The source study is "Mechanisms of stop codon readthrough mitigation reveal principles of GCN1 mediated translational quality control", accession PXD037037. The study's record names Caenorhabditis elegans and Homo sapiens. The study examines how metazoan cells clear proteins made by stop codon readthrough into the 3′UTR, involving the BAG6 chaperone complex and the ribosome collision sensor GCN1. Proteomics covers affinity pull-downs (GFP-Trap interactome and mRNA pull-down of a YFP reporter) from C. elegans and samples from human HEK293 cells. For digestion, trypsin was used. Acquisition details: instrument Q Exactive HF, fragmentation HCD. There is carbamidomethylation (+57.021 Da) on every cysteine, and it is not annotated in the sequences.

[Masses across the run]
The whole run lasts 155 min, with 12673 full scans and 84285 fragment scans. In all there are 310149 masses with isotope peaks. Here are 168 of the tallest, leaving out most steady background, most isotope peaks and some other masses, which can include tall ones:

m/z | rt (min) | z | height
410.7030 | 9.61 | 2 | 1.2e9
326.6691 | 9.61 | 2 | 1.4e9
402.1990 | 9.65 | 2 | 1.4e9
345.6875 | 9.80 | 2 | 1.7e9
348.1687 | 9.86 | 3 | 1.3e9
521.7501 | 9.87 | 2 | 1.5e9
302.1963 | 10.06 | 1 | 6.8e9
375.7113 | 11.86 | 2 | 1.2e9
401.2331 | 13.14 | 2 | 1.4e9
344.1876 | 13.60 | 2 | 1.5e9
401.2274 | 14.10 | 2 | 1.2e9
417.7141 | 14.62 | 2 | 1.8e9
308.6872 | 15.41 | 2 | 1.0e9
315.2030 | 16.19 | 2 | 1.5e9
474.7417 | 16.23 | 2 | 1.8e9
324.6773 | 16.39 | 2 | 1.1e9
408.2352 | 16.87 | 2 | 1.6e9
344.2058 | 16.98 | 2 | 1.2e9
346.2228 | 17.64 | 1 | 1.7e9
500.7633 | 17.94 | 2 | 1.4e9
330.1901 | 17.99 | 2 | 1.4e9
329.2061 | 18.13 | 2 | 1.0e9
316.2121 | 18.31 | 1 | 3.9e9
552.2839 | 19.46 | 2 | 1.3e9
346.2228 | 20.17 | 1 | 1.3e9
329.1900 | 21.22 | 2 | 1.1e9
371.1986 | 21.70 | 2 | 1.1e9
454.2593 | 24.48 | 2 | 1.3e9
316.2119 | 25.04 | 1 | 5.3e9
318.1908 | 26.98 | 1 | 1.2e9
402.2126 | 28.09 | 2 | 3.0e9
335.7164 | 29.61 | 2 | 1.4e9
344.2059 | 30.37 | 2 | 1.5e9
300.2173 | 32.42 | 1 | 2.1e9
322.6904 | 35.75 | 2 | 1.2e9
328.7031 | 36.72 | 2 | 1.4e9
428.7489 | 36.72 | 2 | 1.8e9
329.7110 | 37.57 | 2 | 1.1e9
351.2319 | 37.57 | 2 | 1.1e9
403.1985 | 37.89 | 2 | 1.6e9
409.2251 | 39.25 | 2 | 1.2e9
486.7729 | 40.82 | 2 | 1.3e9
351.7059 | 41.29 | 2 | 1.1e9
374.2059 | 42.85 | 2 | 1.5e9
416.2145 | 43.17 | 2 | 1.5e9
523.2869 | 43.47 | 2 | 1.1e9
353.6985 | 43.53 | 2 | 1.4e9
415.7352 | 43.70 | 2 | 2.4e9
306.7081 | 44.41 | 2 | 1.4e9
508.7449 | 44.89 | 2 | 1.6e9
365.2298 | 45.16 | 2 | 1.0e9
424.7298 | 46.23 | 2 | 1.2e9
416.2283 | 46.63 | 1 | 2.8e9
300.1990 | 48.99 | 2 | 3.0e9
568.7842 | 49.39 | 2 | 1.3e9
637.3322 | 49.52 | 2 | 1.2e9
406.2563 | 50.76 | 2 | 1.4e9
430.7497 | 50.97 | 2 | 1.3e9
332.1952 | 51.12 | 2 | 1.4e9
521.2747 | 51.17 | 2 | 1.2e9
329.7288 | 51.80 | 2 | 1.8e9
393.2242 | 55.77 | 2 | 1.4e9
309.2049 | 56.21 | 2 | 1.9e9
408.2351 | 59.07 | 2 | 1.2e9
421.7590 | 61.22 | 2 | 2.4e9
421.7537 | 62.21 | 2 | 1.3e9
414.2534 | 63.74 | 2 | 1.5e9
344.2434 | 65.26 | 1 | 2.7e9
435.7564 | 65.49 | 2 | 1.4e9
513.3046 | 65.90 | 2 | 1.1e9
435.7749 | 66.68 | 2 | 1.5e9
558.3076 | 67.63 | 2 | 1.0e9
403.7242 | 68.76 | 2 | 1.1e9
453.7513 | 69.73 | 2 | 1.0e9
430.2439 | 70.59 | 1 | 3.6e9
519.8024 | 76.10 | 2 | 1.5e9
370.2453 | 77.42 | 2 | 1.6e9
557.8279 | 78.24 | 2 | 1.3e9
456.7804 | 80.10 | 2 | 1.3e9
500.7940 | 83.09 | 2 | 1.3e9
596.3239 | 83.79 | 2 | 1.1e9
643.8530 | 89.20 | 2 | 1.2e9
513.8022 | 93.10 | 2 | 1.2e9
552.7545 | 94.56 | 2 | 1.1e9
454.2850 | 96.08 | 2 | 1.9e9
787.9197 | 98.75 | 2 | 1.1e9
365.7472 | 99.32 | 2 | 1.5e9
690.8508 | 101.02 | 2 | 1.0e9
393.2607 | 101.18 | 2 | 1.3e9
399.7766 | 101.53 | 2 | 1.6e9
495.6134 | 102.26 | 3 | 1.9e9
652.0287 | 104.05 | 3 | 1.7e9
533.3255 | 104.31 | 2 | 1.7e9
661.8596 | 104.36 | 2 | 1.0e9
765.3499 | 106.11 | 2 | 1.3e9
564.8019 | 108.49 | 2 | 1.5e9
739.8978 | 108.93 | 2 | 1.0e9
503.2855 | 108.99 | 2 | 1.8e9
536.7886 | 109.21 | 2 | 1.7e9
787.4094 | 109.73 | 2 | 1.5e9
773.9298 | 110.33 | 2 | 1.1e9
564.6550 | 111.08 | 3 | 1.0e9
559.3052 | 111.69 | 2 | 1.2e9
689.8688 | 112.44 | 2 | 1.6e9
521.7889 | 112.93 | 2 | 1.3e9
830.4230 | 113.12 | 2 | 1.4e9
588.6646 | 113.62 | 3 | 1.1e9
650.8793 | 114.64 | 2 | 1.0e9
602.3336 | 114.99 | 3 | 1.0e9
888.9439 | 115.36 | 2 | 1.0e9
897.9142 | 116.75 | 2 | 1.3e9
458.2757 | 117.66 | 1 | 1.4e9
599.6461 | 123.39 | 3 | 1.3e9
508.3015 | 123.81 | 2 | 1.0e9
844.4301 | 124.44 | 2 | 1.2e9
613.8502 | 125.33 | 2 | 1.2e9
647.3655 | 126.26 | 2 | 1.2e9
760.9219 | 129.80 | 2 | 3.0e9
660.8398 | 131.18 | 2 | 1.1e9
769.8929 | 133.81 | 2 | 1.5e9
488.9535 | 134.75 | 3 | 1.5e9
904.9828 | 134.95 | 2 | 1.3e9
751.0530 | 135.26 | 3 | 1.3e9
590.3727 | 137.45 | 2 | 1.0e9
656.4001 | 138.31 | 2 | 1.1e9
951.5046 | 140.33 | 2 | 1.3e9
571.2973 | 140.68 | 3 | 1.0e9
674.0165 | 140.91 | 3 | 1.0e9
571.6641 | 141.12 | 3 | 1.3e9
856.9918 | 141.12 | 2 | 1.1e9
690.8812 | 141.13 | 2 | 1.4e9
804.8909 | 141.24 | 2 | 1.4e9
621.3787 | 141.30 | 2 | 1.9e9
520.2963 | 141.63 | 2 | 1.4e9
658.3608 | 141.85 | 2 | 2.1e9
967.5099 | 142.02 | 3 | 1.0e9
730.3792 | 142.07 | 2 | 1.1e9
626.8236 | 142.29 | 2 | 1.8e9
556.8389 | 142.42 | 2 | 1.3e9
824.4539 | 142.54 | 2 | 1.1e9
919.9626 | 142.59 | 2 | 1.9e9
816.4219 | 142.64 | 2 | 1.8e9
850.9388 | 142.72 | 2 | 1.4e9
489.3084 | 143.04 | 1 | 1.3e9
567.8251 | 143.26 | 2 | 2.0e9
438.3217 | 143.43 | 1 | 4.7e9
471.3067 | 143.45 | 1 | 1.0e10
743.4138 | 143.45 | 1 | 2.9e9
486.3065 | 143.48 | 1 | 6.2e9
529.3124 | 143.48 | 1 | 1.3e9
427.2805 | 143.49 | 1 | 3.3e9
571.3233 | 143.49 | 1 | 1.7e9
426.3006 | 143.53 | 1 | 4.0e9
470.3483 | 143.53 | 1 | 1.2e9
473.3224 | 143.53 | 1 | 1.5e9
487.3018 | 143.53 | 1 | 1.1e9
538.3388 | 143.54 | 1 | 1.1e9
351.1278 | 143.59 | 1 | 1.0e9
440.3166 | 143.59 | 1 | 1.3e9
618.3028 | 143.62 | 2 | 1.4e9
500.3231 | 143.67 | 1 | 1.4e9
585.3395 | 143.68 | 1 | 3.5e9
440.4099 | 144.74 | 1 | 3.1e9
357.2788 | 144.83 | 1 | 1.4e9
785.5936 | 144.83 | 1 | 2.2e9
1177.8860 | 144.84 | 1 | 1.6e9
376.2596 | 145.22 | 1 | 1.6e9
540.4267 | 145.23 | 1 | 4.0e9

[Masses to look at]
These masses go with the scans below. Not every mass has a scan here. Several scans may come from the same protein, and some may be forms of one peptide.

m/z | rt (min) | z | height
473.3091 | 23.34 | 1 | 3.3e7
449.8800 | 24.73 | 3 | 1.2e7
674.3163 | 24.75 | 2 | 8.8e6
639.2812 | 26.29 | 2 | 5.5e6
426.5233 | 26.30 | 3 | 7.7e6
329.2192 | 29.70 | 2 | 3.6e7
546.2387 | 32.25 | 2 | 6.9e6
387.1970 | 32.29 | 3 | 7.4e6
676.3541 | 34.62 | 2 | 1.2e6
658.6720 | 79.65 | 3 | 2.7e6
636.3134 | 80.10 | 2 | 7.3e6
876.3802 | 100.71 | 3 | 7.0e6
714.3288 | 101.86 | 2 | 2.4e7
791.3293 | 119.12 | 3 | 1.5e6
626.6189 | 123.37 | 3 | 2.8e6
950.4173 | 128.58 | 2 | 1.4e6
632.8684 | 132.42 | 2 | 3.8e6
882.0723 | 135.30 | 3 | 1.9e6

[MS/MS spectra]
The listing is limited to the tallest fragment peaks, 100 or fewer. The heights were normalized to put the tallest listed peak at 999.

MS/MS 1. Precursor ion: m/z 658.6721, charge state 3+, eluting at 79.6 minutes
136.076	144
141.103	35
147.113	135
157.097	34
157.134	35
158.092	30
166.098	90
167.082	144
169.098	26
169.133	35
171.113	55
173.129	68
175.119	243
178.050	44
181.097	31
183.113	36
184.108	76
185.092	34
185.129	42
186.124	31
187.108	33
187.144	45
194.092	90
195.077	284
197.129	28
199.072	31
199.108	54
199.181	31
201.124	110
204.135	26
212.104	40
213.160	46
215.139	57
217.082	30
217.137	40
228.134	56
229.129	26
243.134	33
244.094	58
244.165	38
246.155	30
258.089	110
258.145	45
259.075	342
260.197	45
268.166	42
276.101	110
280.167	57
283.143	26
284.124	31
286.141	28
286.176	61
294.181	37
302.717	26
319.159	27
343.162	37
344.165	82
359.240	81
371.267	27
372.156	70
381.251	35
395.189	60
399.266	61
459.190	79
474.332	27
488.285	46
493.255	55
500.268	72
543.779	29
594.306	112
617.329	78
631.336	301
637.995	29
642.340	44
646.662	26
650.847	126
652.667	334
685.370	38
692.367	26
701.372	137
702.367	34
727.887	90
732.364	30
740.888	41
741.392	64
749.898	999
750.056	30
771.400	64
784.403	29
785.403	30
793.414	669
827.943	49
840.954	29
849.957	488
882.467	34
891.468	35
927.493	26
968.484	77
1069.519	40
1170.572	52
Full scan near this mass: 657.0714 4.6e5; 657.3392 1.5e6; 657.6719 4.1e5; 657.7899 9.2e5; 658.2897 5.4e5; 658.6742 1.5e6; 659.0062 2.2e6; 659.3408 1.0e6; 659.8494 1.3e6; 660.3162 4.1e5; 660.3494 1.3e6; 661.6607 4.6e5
Proposed peptide: QM[+15.9949]ISPTLTTPRDEELAR (very high)
Labelled peaks:
  157.097 int(SP-CO)
  157.134 int(LA-CO)
  158.092 y1-NH3
  167.082 int(SP-H2O)
  171.113 int(PT-CO)
  173.129 int(IS-CO)
  175.119 y1
  181.097 int(PT-H2O)
  183.113 int(IS-H2O)
  185.092 int(SP)
  185.129 int(LA)
  187.144 int(TL-CO)
  197.129 int(TL-H2O)
  199.108 int(PT)
  201.124 int(IS)
  212.104 b2-CH4SO
  215.139 int(TL)
  229.129 y2-NH3
  243.134 int(EL)
  246.155 y2
  258.089 b2-H2O
  259.075 b2-NH3
  276.101 b2
  286.141 int(SPT)
  359.240 y3
  372.156 b3-NH3
  459.190 b4-NH3
  488.285 y4
  493.255 y8^2
  543.779 y9^2
  594.306 y10^2
  617.329 y5
  642.340 y11-NH3^2
  650.847 y11^2
  652.667 parent-H2O^3
  692.367 y12-H2O^2
  701.372 y12^2
  740.888 y13-H2O^2
  741.392 y13-NH3^2
  749.898 y13^2
  784.403 y14-H2O^2
  793.414 y14^2
  840.954 y15-H2O^2
  849.957 y15^2
  968.484 y8-NH3
  1069.519 b10-NH3
  1170.572 y10-NH3

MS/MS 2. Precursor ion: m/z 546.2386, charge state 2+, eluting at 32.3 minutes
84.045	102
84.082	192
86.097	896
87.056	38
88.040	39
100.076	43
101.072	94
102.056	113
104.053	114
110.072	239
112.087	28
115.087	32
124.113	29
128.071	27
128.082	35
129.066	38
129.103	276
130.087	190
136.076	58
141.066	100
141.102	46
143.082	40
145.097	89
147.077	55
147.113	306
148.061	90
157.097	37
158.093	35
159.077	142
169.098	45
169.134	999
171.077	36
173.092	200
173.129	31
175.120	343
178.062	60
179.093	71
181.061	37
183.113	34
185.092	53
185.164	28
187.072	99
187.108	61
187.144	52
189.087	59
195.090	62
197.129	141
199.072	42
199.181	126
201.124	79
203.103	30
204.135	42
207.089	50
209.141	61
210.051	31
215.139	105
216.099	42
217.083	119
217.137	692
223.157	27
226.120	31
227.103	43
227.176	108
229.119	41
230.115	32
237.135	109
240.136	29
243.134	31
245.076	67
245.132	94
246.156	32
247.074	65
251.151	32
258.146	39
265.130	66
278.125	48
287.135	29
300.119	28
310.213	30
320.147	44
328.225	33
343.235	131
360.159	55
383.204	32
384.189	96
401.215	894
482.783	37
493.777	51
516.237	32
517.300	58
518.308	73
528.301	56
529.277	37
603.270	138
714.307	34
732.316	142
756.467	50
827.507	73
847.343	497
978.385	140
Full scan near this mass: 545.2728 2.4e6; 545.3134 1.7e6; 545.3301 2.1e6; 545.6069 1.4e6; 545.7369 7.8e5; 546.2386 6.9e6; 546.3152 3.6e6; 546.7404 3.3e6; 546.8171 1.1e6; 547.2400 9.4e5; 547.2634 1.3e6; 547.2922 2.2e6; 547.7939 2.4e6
Proposed peptide: LMDESDPER (very high)
Labelled peaks:
  84.045 E-H2O immonium
  86.097 L/I immonium
  88.040 D immonium
  102.056 E immonium
  104.053 M immonium
  112.087 R-NH3 immonium
  158.093 y1-NH3
  175.120 y1
  217.137 a2
  245.132 b2
  287.135 y2-NH3
  300.119 int(SDP)
  360.159 b3
  383.204 y3-H2O
  384.189 y3-NH3
  401.215 y3
  516.237 y4
  603.270 y5
  714.307 y6-H2O
  732.316 y6
  847.343 y7
  978.385 y8

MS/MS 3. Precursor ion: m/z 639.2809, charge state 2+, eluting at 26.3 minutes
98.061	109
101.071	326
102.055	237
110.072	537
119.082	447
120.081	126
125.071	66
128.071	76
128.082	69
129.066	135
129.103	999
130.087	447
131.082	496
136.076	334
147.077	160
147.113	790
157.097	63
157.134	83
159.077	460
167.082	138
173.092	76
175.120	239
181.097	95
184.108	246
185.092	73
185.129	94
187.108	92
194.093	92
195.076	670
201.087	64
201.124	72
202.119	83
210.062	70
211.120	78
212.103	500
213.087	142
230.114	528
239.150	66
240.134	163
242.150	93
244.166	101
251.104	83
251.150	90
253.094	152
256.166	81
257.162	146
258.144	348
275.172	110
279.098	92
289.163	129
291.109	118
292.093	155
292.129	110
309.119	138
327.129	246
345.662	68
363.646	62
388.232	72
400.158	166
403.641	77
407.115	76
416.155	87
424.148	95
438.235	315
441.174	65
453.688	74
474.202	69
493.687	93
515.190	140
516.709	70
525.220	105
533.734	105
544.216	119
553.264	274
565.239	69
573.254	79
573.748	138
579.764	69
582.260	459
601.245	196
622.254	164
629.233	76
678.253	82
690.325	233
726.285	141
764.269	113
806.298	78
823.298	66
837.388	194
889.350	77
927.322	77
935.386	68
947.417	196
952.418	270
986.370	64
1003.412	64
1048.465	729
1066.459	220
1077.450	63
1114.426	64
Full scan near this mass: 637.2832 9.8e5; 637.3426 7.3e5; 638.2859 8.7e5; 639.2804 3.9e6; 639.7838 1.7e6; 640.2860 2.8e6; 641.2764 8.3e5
Proposed peptide: NPNDFHDYQK (very high)
Labelled peaks:
  101.071 Q immonium
  110.072 H immonium
  120.081 F immonium
  129.103 y1-H2O
  130.087 y1-NH3
  136.076 Y immonium
  147.113 y1
  184.108 a2
  194.093 b2-H2O
  195.076 b2-NH3
  212.103 b2
  251.104 int(DY-CO)
  253.094 int(HD)
  257.162 y2-H2O
  258.144 y2-NH3
  275.172 y2
  279.098 int(DY)
  292.129 int(YQ)
  309.119 b3-NH3
  327.129 int(PND)
  345.662 y5^2
  416.155 int(HDY)
  424.148 b4-NH3
  438.235 y3
  441.174 b4
  474.202 int(PNDF)
  493.687 b8-NH3^2
  515.190 int(DFHD)
  525.220 y8-NH3^2
  533.734 y8^2
  544.216 int(HDYQ)
  553.264 y4
  573.254 y9-H2O^2
  573.748 y9-NH3^2
  582.260 y9^2
  690.325 y5
  726.285 int(PNDFHD)
  823.298 b7-NH3
  837.388 y6
  935.386 y7-NH3
  952.418 y7
  986.370 b8-NH3
  1066.459 y8
  1114.426 b9-NH3

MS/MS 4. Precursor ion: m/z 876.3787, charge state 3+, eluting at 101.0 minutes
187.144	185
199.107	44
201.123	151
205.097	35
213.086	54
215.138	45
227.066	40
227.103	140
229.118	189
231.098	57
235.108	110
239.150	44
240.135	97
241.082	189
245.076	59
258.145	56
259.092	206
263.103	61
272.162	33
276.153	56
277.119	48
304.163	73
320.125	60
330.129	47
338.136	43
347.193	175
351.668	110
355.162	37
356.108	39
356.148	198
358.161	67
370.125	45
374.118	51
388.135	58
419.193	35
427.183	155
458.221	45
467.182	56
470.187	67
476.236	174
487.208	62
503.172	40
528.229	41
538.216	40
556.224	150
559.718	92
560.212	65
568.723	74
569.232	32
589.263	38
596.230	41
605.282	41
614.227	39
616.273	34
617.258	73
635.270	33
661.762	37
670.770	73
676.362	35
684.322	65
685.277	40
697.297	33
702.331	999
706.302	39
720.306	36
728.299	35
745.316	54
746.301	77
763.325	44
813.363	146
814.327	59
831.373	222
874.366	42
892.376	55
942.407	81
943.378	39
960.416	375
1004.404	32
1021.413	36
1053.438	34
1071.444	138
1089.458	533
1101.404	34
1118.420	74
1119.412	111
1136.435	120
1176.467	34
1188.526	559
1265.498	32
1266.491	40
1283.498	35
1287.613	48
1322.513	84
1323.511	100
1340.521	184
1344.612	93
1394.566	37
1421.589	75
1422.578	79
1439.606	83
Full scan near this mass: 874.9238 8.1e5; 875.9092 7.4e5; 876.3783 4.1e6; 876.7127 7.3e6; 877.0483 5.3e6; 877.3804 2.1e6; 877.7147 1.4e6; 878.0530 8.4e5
Proposed peptide: QKDDFEEEDFGVVEEEPEEAEK (very high)
Labelled peaks:
  199.107 int(EP-CO)
  201.123 int(VE-CO)
  205.097 int(FG)
  227.066 int(ED-H2O)
  227.103 int(EP)
  229.118 int(VE)
  231.098 int(EE-CO)
  235.108 b4-H2O^2
  239.150 b2-H2O
  240.135 b2-NH3
  241.082 int(EE-H2O)
  245.076 int(ED)
  258.145 y2-H2O
  259.092 int(EE)
  263.103 int(DF)
  276.153 y2
  277.119 int(FE)
  304.163 int(FGV)
  320.125 int(DFG)
  330.129 int(EEA)
  338.136 int(EEP-H2O)
  347.193 y3
  351.668 y6^2
  355.162 b3-NH3
  356.108 int(EED-H2O)
  356.148 int(EEP)
  358.161 int(VEE)
  370.125 int(EEE-H2O)
  374.118 int(EED)
  388.135 int(EEE)
  419.193 int(DFGV)
  427.183 int(PEEA)
  458.221 y4-H2O
  470.187 b4-NH3
  476.236 y4
  487.208 b4
  556.224 int(PEEAE)
  559.718 b9-H2O^2
  560.212 b9-NH3^2
  568.723 b9^2
  605.282 y5
  616.273 b5-H2O
  617.258 b5-NH3
  661.762 b11-H2O^2
  670.770 b11^2
  684.322 y6-H2O
  702.331 y6
  720.306 b12^2
  745.316 b6-H2O
  746.301 b6-NH3
  763.325 b6
  813.363 y7-H2O
  831.373 y7
  874.366 b7-H2O
  892.376 b7
  942.407 y8-H2O
  943.378 y8-NH3
  960.416 y8
  1021.413 b8
  1071.444 y9-H2O
  1089.458 y9
  1118.420 b9-H2O
  1119.412 b9-NH3
  1136.435 b9
  1188.526 y10
  1265.498 b10-H2O
  1266.491 b10-NH3
  1283.498 b10
  1287.613 y11
  1322.513 b11-H2O
  1323.511 b11-NH3
  1340.521 b11
  1344.612 y12
  1421.589 b12-H2O
  1422.578 b12-NH3
  1439.606 b12

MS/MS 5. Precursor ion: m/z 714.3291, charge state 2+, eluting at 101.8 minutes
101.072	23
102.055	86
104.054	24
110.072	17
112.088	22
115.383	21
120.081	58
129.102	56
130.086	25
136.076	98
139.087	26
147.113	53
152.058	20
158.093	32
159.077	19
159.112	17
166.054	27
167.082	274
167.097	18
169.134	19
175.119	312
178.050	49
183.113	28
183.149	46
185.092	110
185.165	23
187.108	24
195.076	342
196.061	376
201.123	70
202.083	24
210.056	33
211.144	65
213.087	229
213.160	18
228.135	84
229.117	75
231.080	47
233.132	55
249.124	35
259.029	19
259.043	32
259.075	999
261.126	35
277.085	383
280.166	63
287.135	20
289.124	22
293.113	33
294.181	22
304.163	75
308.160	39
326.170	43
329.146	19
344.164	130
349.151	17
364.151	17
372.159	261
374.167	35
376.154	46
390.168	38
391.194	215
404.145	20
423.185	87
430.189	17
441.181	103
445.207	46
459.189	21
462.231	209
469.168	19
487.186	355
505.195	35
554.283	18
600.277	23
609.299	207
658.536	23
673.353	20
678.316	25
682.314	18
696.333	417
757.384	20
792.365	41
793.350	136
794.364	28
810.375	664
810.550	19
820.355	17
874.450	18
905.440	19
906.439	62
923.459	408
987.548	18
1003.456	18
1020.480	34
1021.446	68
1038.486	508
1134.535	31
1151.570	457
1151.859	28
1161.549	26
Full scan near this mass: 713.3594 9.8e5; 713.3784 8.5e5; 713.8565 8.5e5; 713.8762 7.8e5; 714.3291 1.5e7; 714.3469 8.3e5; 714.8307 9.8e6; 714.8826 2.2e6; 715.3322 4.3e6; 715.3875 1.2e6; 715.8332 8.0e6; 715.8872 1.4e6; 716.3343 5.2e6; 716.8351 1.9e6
Proposed peptide: EM[+15.9949]LDLNSFASER (very high)
Labelled peaks:
  102.055 a1
  104.054 M immonium
  112.088 R-NH3 immonium
  120.081 F immonium
  158.093 y1-NH3
  159.077 int(AS)
  175.119 y1
  201.123 int(LD-CO)
  202.083 int(NS)
  213.087 b2-CH4SO
  228.135 int(LN)
  229.117 int(LD)
  233.132 int(M[+15.9949]L-CO)
  259.075 b2-H2O
  261.126 int(M[+15.9949]L)
  277.085 b2
  287.135 y2-NH3
  304.163 y2
  326.170 b3-CH4SO
  349.151 int(NSF)
  372.159 b3-H2O
  374.167 y3-NH3
  376.154 int(M[+15.9949]LD)
  390.168 b3
  391.194 y3
  445.207 y4-NH3
  462.231 y4
  487.186 b4-H2O
  505.195 b4
  554.283 b5-CH4SO
  609.299 y5
  678.316 y6-H2O
  696.333 y6
  792.365 y7-H2O
  793.350 y7-NH3
  810.375 y7
  905.440 y8-H2O
  906.439 y8-NH3
  923.459 y8
  1020.480 y9-H2O
  1038.486 y9
  1134.535 y10-NH3
  1151.570 y10

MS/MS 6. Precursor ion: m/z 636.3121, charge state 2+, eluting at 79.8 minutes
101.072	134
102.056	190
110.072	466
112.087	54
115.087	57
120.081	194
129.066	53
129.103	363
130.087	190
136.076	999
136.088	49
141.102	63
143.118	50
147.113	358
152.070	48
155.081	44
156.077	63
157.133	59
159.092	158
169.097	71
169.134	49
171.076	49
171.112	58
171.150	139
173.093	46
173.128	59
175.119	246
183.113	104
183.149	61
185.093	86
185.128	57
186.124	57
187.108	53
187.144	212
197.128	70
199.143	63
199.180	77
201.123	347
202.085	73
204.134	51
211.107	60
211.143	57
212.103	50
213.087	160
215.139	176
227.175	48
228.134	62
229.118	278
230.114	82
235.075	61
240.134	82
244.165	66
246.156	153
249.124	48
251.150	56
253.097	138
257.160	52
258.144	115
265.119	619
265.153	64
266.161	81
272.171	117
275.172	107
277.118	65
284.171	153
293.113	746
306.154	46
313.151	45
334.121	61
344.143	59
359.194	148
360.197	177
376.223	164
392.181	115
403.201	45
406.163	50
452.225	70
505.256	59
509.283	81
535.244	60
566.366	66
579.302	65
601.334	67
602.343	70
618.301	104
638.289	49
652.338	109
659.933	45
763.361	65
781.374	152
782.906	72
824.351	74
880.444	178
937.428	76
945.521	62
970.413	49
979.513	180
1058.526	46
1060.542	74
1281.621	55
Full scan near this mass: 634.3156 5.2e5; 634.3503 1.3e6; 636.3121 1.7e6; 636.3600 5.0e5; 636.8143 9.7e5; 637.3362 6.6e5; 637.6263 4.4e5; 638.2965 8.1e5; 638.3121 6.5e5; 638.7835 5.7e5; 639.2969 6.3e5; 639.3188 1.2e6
Proposed peptide: YEVVEFETQK (very high)
Labelled peaks:
  101.072 Q immonium
  102.056 E immonium
  120.081 F immonium
  129.103 y1-H2O
  130.087 y1-NH3
  136.076 Y immonium
  147.113 y1
  257.160 y2-H2O
  258.144 y2-NH3
  265.119 a2
  275.172 y2
  293.113 b2
  359.194 y3-NH3
  376.223 y3
  392.181 b3
  406.163 int(EFE)
  505.256 y4
  652.338 y5
  763.361 y6-H2O
  781.374 y6
  880.444 y7
  979.513 y8

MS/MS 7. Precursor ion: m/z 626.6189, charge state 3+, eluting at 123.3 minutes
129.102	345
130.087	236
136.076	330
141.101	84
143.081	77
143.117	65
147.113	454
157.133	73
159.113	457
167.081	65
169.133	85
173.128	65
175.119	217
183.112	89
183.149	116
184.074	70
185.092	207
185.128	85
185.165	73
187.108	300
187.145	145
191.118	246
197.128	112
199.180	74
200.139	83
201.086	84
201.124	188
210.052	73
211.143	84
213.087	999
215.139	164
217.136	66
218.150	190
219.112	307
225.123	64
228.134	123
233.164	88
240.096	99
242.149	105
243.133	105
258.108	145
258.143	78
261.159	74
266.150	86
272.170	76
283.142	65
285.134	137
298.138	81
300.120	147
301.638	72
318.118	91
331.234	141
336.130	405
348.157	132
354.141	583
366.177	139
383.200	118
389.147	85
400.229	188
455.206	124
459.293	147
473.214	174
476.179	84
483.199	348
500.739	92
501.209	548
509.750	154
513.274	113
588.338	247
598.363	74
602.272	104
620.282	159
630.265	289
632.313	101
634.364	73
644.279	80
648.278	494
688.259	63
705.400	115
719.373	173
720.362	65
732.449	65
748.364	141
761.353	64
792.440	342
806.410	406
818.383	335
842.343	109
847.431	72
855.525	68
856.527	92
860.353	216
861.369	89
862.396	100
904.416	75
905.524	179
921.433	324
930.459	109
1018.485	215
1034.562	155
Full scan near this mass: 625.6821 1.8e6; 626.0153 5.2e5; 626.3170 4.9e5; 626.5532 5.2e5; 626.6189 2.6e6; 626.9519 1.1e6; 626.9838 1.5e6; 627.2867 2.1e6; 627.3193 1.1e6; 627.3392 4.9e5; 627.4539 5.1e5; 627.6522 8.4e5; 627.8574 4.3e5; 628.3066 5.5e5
Proposed peptide: ESHFFPDPDSMEQLAK (very high)
Labelled peaks:
  129.102 y1-H2O
  130.087 y1-NH3
  147.113 y1
  200.139 y2-H2O
  201.124 y2-NH3
  218.150 y2
  300.120 int(PDS)
  331.234 y3
  336.130 b3-H2O
  354.141 b3
  389.147 int(MEQ)
  459.293 y4
  473.214 a4
  476.179 int(SMEQ)
  483.199 b4-H2O
  500.739 y9-H2O^2
  501.209 b4
  509.750 y9^2
  588.338 y5
  620.282 a5
  630.265 b5-H2O
  648.278 b5
  688.259 int(PDSMEQ)
  719.373 y6
  806.410 y7
  842.343 b7-H2O
  860.353 b7
  904.416 y8-NH3
  921.433 y8
  1018.485 y9

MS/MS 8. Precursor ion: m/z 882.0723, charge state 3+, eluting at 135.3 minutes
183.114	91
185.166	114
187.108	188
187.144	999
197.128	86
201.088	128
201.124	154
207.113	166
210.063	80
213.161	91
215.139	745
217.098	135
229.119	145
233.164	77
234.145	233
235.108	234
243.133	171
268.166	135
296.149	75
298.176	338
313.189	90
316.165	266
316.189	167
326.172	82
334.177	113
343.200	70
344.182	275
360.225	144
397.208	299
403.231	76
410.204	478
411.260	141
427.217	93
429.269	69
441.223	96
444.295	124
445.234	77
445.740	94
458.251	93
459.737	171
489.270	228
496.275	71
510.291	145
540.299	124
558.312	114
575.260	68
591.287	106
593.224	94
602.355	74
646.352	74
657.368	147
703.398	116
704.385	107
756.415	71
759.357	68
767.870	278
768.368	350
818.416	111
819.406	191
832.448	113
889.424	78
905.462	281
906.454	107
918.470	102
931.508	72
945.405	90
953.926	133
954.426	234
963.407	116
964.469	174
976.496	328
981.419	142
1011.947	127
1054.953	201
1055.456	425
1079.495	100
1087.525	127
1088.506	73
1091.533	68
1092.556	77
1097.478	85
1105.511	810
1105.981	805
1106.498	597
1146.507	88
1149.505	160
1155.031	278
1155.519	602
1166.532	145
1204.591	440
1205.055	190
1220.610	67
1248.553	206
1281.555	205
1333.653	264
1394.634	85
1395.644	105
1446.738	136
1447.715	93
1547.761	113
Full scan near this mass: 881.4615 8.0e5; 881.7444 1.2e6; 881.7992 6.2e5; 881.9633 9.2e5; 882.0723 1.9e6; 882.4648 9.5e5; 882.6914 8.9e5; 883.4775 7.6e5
Proposed peptide: FSVVTSDEQ[+0.9840]DARDFCELNAPWR at M+1 (moderate); FSVVTSDEQDARDFCELN[+0.9840]APWR at M+1 (very low)
Labelled peaks under the best match:
  207.113 a2
  217.098 b2-H2O
  235.108 b2
  316.165 b3-H2O
  334.177 b3
  441.223 y3-NH3
  458.251 y3
  756.415 y6
  759.357 y12-NH3^2
  767.870 y12^2
  768.368 y12^2 13C
  945.405 y15-H2O^2
  954.426 y15^2
  1011.947 y16^2
  1055.456 y17^2
  1097.478 y18-NH3^2
  1105.981 y18^2
  1146.507 y19-H2O^2
  1155.519 y19^2
  1205.055 y20^2
  1248.553 y21^2

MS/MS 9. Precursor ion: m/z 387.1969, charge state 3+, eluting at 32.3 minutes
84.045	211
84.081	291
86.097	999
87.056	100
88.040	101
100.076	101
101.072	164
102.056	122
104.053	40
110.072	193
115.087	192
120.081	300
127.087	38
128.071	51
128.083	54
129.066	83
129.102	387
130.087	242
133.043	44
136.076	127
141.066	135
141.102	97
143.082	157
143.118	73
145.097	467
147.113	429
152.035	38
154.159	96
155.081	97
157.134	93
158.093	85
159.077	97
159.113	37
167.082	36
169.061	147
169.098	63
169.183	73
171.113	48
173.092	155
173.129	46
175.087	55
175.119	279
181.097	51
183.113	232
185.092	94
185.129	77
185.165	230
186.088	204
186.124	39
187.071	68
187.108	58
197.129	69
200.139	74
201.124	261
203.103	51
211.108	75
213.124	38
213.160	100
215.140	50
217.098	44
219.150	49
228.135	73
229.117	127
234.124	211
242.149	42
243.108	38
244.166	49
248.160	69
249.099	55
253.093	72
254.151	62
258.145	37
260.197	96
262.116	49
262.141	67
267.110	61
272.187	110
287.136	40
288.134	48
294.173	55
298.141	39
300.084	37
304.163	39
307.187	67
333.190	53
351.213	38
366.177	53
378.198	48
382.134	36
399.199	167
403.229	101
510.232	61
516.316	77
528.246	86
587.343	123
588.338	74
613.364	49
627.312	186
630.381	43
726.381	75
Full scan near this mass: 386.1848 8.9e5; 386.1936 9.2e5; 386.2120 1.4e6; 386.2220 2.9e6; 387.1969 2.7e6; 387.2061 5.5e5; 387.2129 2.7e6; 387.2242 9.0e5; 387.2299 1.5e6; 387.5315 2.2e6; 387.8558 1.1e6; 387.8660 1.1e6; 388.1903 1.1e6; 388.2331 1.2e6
Proposed peptide: TANFVVEHDK (very high)
Labelled peaks:
  84.045 E-H2O immonium
  84.081 K-NH3 immonium
  87.056 N immonium
  88.040 D immonium
  102.056 E immonium
  110.072 H immonium
  120.081 F immonium
  129.102 y1-H2O
  130.087 y1-NH3
  145.097 a2
  147.113 y1
  155.081 b2-H2O
  173.092 b2
  262.141 y2
  287.136 b3
  366.177 int(VEH)
  382.134 int(EHD)
  399.199 y3
  510.232 y4-H2O
  528.246 y4
  627.312 y5
  726.381 y6

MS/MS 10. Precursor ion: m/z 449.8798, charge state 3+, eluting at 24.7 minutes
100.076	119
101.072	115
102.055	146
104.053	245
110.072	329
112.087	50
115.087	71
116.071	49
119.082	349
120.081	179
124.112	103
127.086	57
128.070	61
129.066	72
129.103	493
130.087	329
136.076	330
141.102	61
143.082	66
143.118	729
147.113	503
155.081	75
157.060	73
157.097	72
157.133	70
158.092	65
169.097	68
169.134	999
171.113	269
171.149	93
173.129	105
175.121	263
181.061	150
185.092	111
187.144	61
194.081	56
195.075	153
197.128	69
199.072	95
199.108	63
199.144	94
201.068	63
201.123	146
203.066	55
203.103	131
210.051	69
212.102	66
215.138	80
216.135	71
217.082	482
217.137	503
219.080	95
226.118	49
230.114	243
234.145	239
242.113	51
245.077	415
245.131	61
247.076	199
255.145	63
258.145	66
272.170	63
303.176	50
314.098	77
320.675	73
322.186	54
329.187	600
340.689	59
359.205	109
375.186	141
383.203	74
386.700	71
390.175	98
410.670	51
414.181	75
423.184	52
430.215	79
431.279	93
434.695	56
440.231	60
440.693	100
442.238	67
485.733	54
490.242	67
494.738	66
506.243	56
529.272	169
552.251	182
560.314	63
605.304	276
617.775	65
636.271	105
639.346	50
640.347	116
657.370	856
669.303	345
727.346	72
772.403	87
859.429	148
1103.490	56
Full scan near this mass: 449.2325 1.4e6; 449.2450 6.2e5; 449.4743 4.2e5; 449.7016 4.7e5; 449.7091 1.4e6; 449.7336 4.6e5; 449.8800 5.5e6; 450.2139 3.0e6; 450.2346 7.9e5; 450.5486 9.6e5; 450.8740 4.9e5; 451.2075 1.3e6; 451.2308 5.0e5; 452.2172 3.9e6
Compared with scan 2, the neutral mass is about 256.15 Da heavier. Shared peaks include scan 2's b2. Moved by the same mass: scan 2's y1 to 431.279 (y3 here), y3 to 657.370 (y5 here), y4 to 772.403 (y6 here), y5 to 859.429 (y7 here), y7 to 1103.490 (y9 here).
Proposed peptide: LMDESDPERQK (very high)
Labelled peaks:
  101.072 Q immonium
  102.055 E immonium
  104.053 M immonium
  112.087 R-NH3 immonium
  129.103 y1-H2O
  130.087 y1-NH3
  147.113 y1
  217.137 a2
  245.131 b2
  258.145 y2-NH3
  320.675 y5-NH3^2
  329.187 y5^2
  383.203 int(PER)
  386.700 y6^2
  430.215 y7^2
  431.279 y3
  485.733 y8-H2O^2
  494.738 y8^2
  552.251 y9^2
  560.314 y4
  617.775 y10^2
  639.346 y5-H2O
  640.347 y5-NH3
  657.370 y5
  772.403 y6
  859.429 y7
  1103.490 y9

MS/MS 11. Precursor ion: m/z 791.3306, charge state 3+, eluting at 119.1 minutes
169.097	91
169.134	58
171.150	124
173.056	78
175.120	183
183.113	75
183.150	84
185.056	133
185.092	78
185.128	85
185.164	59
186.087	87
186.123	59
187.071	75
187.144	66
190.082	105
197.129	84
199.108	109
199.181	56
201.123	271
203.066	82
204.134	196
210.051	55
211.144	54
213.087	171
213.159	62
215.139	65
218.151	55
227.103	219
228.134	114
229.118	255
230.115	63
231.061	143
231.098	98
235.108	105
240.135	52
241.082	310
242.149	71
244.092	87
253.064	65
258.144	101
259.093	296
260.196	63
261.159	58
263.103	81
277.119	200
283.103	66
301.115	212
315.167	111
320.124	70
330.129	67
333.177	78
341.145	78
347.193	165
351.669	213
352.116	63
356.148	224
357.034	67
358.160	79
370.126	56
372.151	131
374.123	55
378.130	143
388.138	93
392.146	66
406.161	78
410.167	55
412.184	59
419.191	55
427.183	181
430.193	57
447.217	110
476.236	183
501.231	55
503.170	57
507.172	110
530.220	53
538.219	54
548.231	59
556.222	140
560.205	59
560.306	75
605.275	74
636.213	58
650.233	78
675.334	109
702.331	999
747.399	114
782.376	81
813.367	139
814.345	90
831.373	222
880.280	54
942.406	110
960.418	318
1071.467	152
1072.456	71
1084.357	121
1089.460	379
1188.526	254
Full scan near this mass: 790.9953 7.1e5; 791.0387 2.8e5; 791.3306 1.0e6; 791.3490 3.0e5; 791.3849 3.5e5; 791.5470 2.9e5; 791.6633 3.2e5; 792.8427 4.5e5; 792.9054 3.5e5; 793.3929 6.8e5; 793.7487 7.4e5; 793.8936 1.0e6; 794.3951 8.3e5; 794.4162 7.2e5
Proposed peptide: DDFEEEDFGVVEEEPEEAEK at M+1 (very high)
Labelled peaks:
  203.066 a2
  231.061 b2
  258.144 y2-H2O
  320.124 int(DFG)
  330.129 int(EEA)
  347.193 y3
  351.669 y6^2
  356.148 int(EEP)
  358.160 int(VEE)
  370.126 int(EEE-H2O)
  374.123 int(EED)
  378.130 b3
  388.138 int(EEE)
  392.146 int(DFE)
  406.161 int(FEE)
  419.191 int(DFGV)
  427.183 int(PEEA)
  476.236 y4
  507.172 b4
  556.222 int(PEEAE)
  605.275 y5
  636.213 b5
  702.331 y6
  813.367 y7-H2O
  814.345 y7-NH3
  831.373 y7
  880.280 b7
  942.406 y8-H2O
  960.418 y8
  1089.460 y9
  1188.526 y10

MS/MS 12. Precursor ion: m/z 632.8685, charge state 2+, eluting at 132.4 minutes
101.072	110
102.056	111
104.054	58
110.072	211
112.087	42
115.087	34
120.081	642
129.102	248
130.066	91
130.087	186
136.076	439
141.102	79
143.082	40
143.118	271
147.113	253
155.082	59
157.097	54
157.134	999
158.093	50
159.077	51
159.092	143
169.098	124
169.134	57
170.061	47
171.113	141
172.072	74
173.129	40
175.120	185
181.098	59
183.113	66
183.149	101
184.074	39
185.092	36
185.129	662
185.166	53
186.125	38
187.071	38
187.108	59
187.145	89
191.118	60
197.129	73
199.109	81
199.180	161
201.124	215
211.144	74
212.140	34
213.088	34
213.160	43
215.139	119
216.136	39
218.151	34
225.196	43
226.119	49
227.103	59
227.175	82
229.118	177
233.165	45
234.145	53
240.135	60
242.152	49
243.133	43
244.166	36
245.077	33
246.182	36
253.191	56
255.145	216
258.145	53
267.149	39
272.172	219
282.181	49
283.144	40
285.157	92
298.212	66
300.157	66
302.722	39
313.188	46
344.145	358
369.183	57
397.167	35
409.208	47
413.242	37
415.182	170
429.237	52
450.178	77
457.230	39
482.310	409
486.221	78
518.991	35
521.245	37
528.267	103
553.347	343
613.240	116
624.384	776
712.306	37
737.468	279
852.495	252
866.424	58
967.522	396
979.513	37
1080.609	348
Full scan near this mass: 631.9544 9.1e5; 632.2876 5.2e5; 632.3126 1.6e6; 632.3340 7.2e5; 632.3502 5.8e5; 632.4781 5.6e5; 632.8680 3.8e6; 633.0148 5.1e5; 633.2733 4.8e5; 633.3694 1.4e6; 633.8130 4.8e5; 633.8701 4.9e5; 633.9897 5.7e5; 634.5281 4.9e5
Proposed peptide: AILDDIAAPIPR (very high)
Labelled peaks:
  112.087 R-NH3 immonium
  115.087 int(AA-CO)
  141.102 int(AP-CO)
  143.082 int(AA)
  157.134 a2
  158.093 y1-NH3
  169.098 int(AP)
  175.120 y1
  183.149 int(PI-CO)
  185.129 b2
  199.180 int(IL-CO)
  201.124 int(LD-CO)
  211.144 int(PI)
  227.175 int(IL)
  229.118 int(LD)
  240.135 int(AAP)
  255.145 y2-NH3
  272.172 y2
  282.181 int(API)
  298.212 b3
  300.157 int(DIA)
  344.145 int(LDD)
  413.242 b4
  415.182 int(DDIA)
  457.230 int(ILDD)
  482.310 y4
  528.267 b5
  553.347 y5
  624.384 y6
  737.468 y7
  852.495 y8
  967.522 y9
  1080.609 y10

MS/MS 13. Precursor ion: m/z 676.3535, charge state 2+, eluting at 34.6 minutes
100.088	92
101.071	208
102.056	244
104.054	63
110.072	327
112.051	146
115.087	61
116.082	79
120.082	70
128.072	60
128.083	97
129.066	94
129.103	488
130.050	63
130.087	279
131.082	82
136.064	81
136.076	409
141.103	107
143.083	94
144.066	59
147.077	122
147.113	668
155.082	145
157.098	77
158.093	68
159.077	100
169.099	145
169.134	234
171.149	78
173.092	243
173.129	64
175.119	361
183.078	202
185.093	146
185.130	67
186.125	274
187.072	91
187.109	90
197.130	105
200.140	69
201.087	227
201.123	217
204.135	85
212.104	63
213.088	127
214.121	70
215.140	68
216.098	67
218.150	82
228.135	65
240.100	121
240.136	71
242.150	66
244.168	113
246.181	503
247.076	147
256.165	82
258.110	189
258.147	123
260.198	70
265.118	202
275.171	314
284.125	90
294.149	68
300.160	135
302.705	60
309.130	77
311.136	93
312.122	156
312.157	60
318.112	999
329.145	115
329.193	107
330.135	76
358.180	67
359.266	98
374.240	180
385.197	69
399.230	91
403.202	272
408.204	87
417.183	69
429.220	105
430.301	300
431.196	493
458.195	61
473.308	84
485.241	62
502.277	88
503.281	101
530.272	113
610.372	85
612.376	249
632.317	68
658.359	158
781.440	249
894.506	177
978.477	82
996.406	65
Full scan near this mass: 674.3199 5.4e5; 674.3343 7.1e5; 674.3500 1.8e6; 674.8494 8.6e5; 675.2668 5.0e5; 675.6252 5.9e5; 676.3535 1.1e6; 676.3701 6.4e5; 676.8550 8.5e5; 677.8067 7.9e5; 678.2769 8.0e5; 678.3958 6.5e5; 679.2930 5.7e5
Proposed peptide: EAEQLGNHVVGAK (very high)
Labelled peaks:
  101.071 Q immonium
  102.056 a1
  110.072 H immonium
  129.103 y1-H2O
  130.087 y1-NH3
  147.113 y1
  173.092 a2
  183.078 b2-H2O
  200.140 y2-H2O
  201.087 b2
  201.123 y2-NH3
  218.150 y2
  228.135 int(VGA)
  256.165 int(VVG)
  258.147 y3-NH3
  275.171 y3
  309.130 int(GNH)
  311.136 int(AEQ-H2O)
  312.122 b3-H2O
  329.145 int(AEQ)
  330.135 b3
  374.240 y4
  431.196 b8-H2O^2
  458.195 b4
  473.308 y5
  503.281 y10-NH3^2
  530.272 b10-H2O^2
  610.372 y6
  781.440 y8
  894.506 y9
  978.477 b9

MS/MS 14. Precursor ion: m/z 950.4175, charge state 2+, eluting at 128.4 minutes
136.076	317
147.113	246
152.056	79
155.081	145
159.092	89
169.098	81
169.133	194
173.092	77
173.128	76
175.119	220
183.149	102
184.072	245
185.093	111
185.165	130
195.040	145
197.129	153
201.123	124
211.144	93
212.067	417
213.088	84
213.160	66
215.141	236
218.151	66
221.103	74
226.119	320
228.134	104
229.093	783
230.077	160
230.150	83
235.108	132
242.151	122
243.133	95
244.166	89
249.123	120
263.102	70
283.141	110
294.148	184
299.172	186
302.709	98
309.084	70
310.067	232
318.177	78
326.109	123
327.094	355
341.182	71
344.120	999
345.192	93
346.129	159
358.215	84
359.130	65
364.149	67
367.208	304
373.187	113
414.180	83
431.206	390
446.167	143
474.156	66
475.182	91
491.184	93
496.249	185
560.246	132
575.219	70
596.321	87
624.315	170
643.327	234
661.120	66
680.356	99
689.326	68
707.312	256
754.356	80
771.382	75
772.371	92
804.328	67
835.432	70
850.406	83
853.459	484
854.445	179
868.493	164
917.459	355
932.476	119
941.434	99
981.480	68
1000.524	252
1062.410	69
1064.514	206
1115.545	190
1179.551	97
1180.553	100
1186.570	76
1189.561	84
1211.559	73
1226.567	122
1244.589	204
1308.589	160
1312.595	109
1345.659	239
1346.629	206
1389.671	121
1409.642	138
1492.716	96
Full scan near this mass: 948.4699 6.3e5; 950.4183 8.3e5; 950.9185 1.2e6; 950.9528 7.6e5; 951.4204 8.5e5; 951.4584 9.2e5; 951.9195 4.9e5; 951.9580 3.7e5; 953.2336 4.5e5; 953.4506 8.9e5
Proposed peptide: NNDFTEDFPIFEHM[+15.9949]K (very high)
Labelled peaks:
  147.113 y1
  212.067 b2-NH3
  229.093 b2
  230.150 y2-CH4SO
  294.148 y2
  326.109 b3-H2O
  327.094 b3-NH3
  344.120 b3
  364.149 int(DFT)
  367.208 y3-CH4SO
  414.180 y3-NH3
  431.206 y3
  474.156 b4-NH3
  491.184 b4
  496.249 y4-CH4SO
  560.246 y4
  624.315 int(PIFEH)
  707.312 y5
  853.459 y7-CH4SO
  917.459 y7
  1000.524 y8-CH4SO
  1062.410 b9-H2O
  1064.514 y8
  1115.545 y9-CH4SO
  1179.551 y9
  1180.553 y9 13C
  1244.589 y10-CH4SO
  1308.589 y10
  1409.642 y11
  1492.716 y12-CH4SO

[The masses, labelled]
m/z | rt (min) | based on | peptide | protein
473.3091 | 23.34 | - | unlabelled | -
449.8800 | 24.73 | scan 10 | LMDESDPERQK | ccdc-47
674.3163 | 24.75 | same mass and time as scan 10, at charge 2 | LMDESDPERQK | ccdc-47
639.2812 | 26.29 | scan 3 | NPNDFHDYQK | mrpl-9
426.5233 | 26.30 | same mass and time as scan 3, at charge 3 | NPNDFHDYQK | mrpl-9
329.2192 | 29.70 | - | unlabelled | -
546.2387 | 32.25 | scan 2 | LMDESDPER | ccdc-47
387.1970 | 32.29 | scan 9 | TANFVVEHDK | clec-79
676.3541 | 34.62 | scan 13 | EAEQLGNHVVGAK | clec-79
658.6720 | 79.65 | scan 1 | QM[+15.9949]ISPTLTTPRDEELAR | mrpl-9
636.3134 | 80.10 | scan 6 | YEVVEFETQK | mrpl-9
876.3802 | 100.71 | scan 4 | QKDDFEEEDFGVVEEEPEEAEK | ccdc-47
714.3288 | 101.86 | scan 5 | EM[+15.9949]LDLNSFASER | ccdc-47
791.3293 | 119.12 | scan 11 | DDFEEEDFGVVEEEPEEAEK at M+1 | ccdc-47
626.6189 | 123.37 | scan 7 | ESHFFPDPDSMEQLAK | clec-79
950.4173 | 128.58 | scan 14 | NNDFTEDFPIFEHM[+15.9949]K | mrpl-9
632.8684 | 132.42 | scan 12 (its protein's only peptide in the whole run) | AILDDIAAPIPR | hpo-15 (rests on one peptide)
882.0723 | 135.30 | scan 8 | FSVVTSDEQ[+0.9840]DARDFCELNAPWR at M+1 (uncertain) | clec-79

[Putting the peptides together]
- Scans 1, 3, 6 and 14: 4 peptides of Large ribosomal subunit protein bL9m (mrpl-9, Q95X39). These scans cover residues 42-61, 225-241 and 254-268 of its 276 residues.
- Scans 2, 4, 5, 10 and 11: 5 peptides of PAT complex subunit CCDC47 (ccdc-47, Q23382). These scans cover residues 52-73, 244-255 and 408-418 of its 442 residues.
- Scans 7, 8, 9 and 13: 4 peptides of C-type lectin domain-containing protein (clec-79, Q20528). These scans cover residues 61-82, 287-302, 345-354 and 452-464 of its 575 residues.